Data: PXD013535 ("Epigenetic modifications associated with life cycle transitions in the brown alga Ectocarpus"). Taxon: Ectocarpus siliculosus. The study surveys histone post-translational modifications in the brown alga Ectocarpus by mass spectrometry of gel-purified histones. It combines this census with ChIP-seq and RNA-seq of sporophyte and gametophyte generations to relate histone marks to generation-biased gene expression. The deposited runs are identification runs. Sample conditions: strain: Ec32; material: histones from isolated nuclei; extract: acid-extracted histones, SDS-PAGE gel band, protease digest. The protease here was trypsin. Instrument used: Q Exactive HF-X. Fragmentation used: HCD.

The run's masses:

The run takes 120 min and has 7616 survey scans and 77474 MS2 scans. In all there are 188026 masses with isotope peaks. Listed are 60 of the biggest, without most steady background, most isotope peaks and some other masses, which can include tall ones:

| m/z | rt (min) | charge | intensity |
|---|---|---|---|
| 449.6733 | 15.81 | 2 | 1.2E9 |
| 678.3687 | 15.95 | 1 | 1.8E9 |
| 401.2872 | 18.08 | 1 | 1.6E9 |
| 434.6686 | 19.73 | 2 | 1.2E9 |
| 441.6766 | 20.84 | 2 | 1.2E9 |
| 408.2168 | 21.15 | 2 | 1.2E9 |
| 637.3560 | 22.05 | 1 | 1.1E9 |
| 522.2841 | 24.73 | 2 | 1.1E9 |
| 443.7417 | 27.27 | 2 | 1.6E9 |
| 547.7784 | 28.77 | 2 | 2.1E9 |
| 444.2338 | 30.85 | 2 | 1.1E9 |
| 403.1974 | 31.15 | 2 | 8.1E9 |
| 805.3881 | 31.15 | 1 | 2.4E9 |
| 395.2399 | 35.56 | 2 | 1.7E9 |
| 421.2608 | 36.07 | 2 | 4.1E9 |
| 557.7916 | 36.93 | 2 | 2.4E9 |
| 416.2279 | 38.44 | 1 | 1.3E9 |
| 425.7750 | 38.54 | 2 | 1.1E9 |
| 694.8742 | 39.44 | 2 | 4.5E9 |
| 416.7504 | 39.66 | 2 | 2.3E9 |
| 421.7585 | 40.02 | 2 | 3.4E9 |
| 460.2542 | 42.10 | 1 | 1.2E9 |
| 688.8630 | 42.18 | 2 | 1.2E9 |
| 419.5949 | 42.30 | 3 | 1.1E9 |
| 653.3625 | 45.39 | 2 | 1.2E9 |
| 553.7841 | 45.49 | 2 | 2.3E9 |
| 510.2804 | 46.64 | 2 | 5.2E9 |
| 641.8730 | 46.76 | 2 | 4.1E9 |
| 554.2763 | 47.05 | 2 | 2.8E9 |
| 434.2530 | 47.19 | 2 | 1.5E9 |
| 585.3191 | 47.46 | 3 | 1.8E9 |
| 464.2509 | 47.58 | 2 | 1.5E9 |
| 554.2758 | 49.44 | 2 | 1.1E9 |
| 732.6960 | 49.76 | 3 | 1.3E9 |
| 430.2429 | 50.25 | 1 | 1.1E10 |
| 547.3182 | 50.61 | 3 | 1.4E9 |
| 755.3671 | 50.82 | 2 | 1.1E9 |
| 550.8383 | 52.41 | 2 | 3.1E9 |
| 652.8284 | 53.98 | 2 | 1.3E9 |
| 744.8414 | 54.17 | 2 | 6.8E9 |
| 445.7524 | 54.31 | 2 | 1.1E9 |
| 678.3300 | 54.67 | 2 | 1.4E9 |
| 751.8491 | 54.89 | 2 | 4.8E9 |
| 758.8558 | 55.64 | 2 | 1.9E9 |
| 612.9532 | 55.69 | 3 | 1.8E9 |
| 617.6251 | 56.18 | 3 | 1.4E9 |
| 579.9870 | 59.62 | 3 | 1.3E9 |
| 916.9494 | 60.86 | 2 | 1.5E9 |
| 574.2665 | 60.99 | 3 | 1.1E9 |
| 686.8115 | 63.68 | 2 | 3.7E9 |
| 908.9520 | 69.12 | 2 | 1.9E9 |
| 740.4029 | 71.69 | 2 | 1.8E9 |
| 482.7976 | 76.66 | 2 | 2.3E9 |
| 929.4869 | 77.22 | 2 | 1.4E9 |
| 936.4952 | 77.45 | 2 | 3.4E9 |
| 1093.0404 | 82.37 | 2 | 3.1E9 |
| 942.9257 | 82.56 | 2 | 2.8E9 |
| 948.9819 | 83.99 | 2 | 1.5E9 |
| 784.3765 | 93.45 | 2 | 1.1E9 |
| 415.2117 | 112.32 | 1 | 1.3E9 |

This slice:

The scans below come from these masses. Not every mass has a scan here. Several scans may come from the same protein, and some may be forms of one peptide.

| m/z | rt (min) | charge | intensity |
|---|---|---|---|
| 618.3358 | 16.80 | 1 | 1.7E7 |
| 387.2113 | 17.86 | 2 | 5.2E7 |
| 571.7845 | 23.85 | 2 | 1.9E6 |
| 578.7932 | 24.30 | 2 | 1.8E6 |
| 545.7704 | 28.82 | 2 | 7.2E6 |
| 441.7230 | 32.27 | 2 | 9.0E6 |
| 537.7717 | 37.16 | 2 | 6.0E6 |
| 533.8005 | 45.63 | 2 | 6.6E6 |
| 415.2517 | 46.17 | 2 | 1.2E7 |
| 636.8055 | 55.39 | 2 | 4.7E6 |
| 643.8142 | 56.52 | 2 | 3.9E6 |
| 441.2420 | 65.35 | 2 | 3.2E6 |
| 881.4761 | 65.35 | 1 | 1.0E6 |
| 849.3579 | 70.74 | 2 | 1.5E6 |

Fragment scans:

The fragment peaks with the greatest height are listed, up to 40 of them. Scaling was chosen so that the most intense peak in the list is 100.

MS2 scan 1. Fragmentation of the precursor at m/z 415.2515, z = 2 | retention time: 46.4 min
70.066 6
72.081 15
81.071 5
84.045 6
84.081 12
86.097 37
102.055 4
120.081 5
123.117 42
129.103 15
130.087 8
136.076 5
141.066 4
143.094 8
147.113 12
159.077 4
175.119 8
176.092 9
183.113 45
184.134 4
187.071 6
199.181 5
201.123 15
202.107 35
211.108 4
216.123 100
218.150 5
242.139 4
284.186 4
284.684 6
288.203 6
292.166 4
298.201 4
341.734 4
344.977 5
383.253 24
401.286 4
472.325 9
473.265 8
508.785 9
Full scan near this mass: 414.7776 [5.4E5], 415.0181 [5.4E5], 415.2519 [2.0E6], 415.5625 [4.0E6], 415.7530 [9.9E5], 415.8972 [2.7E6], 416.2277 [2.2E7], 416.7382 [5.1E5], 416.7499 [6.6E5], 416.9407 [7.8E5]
Ion assignments: 175.12 [y1], 288.20 [y2], 401.29 [y3], 472.33 [y4], 341.73 [y6 2+], 383.25 [precursor-CH4SO 2+], 70.07 [P immonium], 86.10 [L/I immonium]
Best match: M[Oxidation]PIAILR 0.90

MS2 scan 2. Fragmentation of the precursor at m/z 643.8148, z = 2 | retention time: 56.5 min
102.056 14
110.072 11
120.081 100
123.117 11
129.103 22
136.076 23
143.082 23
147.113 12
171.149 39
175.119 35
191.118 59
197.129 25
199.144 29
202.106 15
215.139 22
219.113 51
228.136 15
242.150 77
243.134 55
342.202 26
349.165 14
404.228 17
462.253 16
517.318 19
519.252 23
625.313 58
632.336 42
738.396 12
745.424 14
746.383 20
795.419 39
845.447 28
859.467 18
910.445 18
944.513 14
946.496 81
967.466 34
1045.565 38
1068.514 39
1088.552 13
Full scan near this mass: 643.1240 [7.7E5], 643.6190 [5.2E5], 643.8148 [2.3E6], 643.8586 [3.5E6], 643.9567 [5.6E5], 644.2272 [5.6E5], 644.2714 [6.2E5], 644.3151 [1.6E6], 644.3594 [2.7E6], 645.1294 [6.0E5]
Ion assignments: 175.12 [y1], 349.17 [y2], 462.25 [y3], 625.31 [y4], 738.40 [y5], 795.42 [y6], 910.45 [y7], 967.47 [y8], 1068.51 [y9], 219.11 [b2], 191.12 [a2], 120.08 [F immonium], 136.08 [Y immonium]
Best match: FATGDGIYLC[Propionamide]R 0.90

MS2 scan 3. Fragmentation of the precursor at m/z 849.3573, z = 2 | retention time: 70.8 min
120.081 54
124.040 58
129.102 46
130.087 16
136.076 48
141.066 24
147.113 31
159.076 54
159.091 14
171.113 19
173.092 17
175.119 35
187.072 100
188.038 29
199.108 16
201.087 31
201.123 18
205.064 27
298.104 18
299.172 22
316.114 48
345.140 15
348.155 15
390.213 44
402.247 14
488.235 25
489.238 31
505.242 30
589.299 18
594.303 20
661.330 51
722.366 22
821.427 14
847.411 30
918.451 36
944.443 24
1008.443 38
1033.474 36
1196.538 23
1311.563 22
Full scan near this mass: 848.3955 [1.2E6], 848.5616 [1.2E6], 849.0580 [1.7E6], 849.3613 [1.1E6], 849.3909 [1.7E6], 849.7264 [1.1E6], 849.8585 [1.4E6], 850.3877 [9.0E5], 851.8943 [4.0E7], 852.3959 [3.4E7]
Ion assignments: 147.11 [y1], 390.21 [y3], 505.24 [y4], 661.33 [y6], 847.41 [y7], 918.45 [y8], 1033.47 [y9], 1196.54 [y10], 1311.56 [y11], 187.07 [b2], 316.11 [b3], 129.10 [y1-H2O], 130.09 [y1-NH3], 298.10 [b3-H2O], 159.08 [a2], 173.09 [int(EA-CO)], 201.09 [int(EA)], 136.08 [Y immonium], 159.09 [W immonium]
Best match: GEEADYDAWGVDGWK 0.99

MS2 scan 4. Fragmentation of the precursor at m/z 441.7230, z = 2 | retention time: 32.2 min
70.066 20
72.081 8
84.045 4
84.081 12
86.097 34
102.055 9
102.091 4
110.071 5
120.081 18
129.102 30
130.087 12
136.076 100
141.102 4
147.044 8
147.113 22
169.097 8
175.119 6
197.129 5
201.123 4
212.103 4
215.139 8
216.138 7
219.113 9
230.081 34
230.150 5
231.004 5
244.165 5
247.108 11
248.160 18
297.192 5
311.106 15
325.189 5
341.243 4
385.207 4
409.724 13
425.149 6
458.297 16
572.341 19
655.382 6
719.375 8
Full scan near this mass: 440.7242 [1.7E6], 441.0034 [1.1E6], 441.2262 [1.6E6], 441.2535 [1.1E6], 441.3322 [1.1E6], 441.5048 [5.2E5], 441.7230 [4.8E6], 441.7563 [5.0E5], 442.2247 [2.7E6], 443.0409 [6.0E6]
Ion assignments: 147.11 [y1], 248.16 [y2], 458.30 [y4], 572.34 [y5], 719.38 [y6], 311.11 [b2], 425.15 [b3], 129.10 [y1-H2O], 130.09 [y1-NH3], 230.15 [y2-H2O], 247.11 [b2-CH4SO], 409.72 [precursor-CH4SO 2+], 197.13 [int(LT-H2O)], 212.10 [int(NP)], 215.14 [int(LT)], 325.19 [int(NPL)], 70.07 [P immonium], 84.08 [K-NH3 immonium], 86.10 [L/I immonium], 136.08 [Y immonium]
Best match: YM[Oxidation]NPLTK 0.99

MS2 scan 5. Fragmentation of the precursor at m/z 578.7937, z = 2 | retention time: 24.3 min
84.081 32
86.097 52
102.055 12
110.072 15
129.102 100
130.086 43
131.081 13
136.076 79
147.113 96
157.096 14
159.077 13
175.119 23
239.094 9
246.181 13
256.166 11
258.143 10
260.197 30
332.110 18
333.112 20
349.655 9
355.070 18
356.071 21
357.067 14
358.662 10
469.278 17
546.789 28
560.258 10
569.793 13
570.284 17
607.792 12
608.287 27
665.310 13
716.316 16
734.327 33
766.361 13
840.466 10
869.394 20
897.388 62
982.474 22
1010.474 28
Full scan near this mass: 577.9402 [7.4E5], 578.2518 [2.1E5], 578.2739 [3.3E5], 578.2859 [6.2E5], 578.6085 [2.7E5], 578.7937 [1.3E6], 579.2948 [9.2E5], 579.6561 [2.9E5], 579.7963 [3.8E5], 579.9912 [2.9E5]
Ion assignments: 147.11 [y1], 260.20 [y2], 560.26 [b5], 734.33 [b7], 897.39 [b8], 1010.47 [b9], 129.10 [y1-H2O], 130.09 [y1-NH3], 982.47 [y9-H2O], 716.32 [b7-H2O], 358.66 [b7-H2O 2+], 869.39 [a8], 569.79 [precursor-H2O 2+], 570.28 [precursor-NH3 2+], 131.08 [int(SA-CO)], 159.08 [int(SA)], 84.08 [K-NH3 immonium], 86.10 [L/I immonium], 136.08 [Y immonium]
Best match: RC[Propionamide]SAASSYLK 0.35; else something else 0.65

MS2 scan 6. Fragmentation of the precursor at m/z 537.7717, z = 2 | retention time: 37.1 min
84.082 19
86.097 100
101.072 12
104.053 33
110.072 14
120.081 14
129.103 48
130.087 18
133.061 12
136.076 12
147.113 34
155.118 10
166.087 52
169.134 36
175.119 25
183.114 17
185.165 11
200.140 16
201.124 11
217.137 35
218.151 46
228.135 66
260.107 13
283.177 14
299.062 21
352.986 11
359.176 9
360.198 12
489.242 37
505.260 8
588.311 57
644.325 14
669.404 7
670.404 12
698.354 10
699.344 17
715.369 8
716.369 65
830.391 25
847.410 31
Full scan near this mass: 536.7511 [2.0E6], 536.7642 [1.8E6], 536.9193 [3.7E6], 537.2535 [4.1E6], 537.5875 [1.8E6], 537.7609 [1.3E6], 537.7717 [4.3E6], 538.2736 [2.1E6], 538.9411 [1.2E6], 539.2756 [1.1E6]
Ion assignments: 175.12 [y1], 360.20 [y3], 489.24 [y4], 588.31 [y5], 716.37 [y6], 847.41 [y7], 228.14 [b3], 359.18 [b4], 698.35 [y6-H2O], 699.34 [y6-NH3], 830.39 [y7-NH3], 200.14 [a3], 260.11 [int(MQ)], 86.10 [L/I immonium], 101.07 [Q immonium], 104.05 [M immonium]
Best match: GGLMQVENAR 0.99

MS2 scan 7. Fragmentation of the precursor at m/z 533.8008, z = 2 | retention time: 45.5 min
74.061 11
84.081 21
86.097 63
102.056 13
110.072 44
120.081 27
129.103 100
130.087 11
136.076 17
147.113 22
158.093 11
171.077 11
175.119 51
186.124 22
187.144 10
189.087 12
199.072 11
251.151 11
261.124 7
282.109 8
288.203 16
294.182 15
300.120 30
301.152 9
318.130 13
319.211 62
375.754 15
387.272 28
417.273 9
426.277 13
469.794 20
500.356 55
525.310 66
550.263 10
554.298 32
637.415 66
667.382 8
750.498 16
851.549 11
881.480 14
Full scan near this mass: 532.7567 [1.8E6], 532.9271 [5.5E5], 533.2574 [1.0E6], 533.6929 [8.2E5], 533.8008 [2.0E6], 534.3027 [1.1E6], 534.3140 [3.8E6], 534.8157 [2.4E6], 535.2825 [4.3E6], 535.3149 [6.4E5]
Ion assignments: 147.11 [y1], 294.18 [y2], 554.30 [y4], 667.38 [y5], 881.48 [y7], 186.12 [b2], 301.15 [b3], 129.10 [y1-H2O], 130.09 [y1-NH3], 84.08 [K-NH3 immonium], 86.10 [L/I immonium], 120.08 [F immonium], 136.08 [Y immonium]
Best match: GKDVLPYFK 0.99

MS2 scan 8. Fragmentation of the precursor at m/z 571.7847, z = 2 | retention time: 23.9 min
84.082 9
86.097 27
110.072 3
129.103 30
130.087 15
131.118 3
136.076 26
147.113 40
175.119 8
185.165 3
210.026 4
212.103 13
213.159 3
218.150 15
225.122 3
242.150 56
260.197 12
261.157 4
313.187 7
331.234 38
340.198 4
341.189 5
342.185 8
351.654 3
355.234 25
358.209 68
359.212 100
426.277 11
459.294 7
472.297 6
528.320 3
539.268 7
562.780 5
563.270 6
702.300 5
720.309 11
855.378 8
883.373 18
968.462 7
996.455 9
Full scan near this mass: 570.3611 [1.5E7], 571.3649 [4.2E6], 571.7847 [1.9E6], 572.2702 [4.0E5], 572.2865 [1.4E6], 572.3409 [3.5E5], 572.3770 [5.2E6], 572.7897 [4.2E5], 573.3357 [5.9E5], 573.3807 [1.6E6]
Ion assignments: 147.11 [y1], 260.20 [y2], 720.31 [b7], 883.37 [b8], 996.46 [b9], 129.10 [y1-H2O], 130.09 [y1-NH3], 702.30 [b7-H2O], 351.65 [b7-H2O 2+], 855.38 [a8], 968.46 [a9], 562.78 [precursor-H2O 2+], 563.27 [precursor-NH3 2+], 84.08 [K-NH3 immonium], 86.10 [L/I immonium], 136.08 [Y immonium]
Best match: RC[Carbamidomethyl]SAASSYLK 0.90

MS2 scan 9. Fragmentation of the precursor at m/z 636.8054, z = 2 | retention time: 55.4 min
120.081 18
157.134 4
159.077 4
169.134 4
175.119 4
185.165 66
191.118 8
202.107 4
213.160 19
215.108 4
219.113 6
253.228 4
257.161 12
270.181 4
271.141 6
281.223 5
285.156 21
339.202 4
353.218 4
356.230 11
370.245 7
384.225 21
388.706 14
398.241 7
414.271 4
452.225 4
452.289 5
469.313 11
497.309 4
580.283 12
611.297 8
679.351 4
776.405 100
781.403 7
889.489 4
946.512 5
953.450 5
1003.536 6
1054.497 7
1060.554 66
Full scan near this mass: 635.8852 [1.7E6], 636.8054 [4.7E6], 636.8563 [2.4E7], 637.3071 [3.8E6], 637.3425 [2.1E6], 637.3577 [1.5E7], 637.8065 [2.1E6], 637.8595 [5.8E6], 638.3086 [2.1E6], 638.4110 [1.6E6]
Against scan 2, the neutral mass is about 14.02 Da lighter. The peaks in common include scan 2's b2 and y1. Shifted by that mass: scan 2's y4 to 611.30, y6 to 781.40, y8 to 953.45, y9 to 1054.50.
Ion assignments: 175.12 [y1], 611.30 [y4], 781.40 [y6], 953.45 [y8], 1054.50 [y9], 219.11 [b2], 191.12 [a2], 120.08 [F immonium]
Best match: FATGDGIYLC[Carbamidomethyl]R 0.90
Further peaks fit a co-eluting peptide: VIGGGLPVGAYGGR (2+), giving 213.16 [b2], 270.18 [b3], 384.23 [b5], 452.23 [y4], 497.31 [b6], 580.28 [y6], 679.35 [y7], 776.41 [y8], 889.49 [y9], 946.51 [y10], 1003.54 [y11], 1060.55 [y12]

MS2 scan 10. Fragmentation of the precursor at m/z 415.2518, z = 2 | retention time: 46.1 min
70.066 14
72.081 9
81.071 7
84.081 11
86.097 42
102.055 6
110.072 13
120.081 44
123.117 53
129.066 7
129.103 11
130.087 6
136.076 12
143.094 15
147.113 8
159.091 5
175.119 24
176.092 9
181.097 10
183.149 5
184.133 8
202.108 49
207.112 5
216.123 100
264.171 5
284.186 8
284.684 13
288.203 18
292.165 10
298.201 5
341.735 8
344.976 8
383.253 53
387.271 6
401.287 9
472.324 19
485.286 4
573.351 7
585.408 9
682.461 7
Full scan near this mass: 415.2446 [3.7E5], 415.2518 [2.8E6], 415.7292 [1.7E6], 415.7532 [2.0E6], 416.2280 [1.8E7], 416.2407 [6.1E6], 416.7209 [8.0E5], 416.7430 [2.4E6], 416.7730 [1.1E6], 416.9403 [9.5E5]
The same precursor as scan 1 and at about the same time. Shared peaks include scan 1's y1, y2, y3, y4 and y6 2+.
Ion assignments: 175.12 [y1], 288.20 [y2], 401.29 [y3], 472.32 [y4], 585.41 [y5], 682.46 [y6], 341.74 [y6 2+], 181.10 [b2-CH4SO], 383.25 [precursor-CH4SO 2+], 70.07 [P immonium], 86.10 [L/I immonium]
Best match: M[Oxidation]PIAILR 0.99

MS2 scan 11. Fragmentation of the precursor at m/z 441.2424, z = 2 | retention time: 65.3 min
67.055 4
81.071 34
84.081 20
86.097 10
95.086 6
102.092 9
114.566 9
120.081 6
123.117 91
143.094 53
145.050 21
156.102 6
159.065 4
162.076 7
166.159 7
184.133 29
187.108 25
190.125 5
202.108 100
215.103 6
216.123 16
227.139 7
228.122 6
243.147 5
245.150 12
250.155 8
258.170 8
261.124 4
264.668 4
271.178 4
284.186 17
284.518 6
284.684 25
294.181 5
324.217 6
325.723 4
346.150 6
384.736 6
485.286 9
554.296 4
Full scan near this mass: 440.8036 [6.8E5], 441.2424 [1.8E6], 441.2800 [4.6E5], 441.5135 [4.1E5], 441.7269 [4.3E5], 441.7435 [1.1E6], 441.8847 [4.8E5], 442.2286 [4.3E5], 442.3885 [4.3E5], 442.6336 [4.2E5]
Ion assignments: 294.18 [y2], 554.30 [y4], 215.10 [b2], 187.11 [a2], 84.08 [K-NH3 immonium], 86.10 [L/I immonium], 120.08 [F immonium]
Best match: DVLPYFK 0.90

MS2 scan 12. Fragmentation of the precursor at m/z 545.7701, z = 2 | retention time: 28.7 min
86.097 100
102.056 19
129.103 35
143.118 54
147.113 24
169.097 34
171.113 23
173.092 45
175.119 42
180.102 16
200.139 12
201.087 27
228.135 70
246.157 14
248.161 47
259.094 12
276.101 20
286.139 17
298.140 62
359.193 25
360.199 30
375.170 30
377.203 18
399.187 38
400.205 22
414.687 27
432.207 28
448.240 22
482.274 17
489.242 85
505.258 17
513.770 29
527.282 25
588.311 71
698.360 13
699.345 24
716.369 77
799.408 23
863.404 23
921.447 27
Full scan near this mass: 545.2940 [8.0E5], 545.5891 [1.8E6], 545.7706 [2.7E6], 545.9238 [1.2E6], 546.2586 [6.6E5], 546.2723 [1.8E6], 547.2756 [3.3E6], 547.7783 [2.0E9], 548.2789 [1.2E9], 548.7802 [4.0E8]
Against scan 6, the neutral mass is about 16.00 Da heavier. Shared peaks include scan 6's b3, y1, y3, y4, y5 and y6. Shifted by that mass: scan 6's b4 to 375.17, y7 to 863.40.
Ion assignments: 175.12 [y1], 246.16 [y2], 360.20 [y3], 489.24 [y4], 588.31 [y5], 716.37 [y6], 863.40 [y7], 432.21 [y7 2+], 228.14 [b3], 375.17 [b4], 698.36 [y6-H2O], 699.35 [y6-NH3], 799.41 [y7-CH4SO], 400.21 [y7-CH4SO 2+], 200.14 [a3], 513.77 [precursor-CH4SO 2+], 143.12 [int(GL-CO)], 171.11 [int(GL)], 276.10 [int(M[Oxidation]Q)], 86.10 [L/I immonium], 102.06 [E immonium]
Best match: GGLM[Oxidation]QVENAR 0.99

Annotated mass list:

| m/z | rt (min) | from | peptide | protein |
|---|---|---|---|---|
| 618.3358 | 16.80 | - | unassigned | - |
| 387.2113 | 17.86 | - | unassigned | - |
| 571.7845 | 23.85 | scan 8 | RC[Carbamidomethyl]SAASSYLK | Glucose-methanol-choline oxidoreductase N-terminal domain-containing protein (D7FW40) |
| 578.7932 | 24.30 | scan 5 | RC[Propionamide]SAASSYLK (only a guess) | Glucose-methanol-choline oxidoreductase N-terminal domain-containing protein (D7FW40), if the peptide is right |
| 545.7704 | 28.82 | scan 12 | GGLM[Oxidation]QVENAR | Glucose-methanol-choline oxidoreductase N-terminal domain-containing protein (D7FW40) |
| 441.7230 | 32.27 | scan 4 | YM[Oxidation]NPLTK | Glucose-methanol-choline oxidoreductase N-terminal domain-containing protein (D7FW40) |
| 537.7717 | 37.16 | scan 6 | GGLMQVENAR | Glucose-methanol-choline oxidoreductase N-terminal domain-containing protein (D7FW40) |
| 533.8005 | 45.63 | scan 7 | GKDVLPYFK | Glucose-methanol-choline oxidoreductase N-terminal domain-containing protein (D7FW40) |
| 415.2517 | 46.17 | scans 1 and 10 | M[Oxidation]PIAILR | Glucose-methanol-choline oxidoreductase N-terminal domain-containing protein (D7FW40) |
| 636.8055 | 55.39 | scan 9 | FATGDGIYLC[Carbamidomethyl]R | Glucose-methanol-choline oxidoreductase N-terminal domain-containing protein (D7FW40) |
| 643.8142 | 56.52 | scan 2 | FATGDGIYLC[Propionamide]R | Glucose-methanol-choline oxidoreductase N-terminal domain-containing protein (D7FW40) |
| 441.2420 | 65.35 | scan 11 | DVLPYFK | Glucose-methanol-choline oxidoreductase N-terminal domain-containing protein (D7FW40) |
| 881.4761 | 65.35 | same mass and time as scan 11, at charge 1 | DVLPYFK | Glucose-methanol-choline oxidoreductase N-terminal domain-containing protein (D7FW40) |
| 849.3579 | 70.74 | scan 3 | GEEADYDAWGVDGWK | Glucose-methanol-choline oxidoreductase N-terminal domain-containing protein (D7FW40) |

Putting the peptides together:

- Scans 1, 2, 3, 4, 6, 7, 8, 9, 10, 11 and 12: 8 peptides of Glucose-methanol-choline oxidoreductase N-terminal domain-containing protein (Esi_0003_0214, D7FW40). These scans cover residues 104-110, 127-137, 155-178, 195-211 and 250-259 of its 598 residues. Scan 5 may belong here too.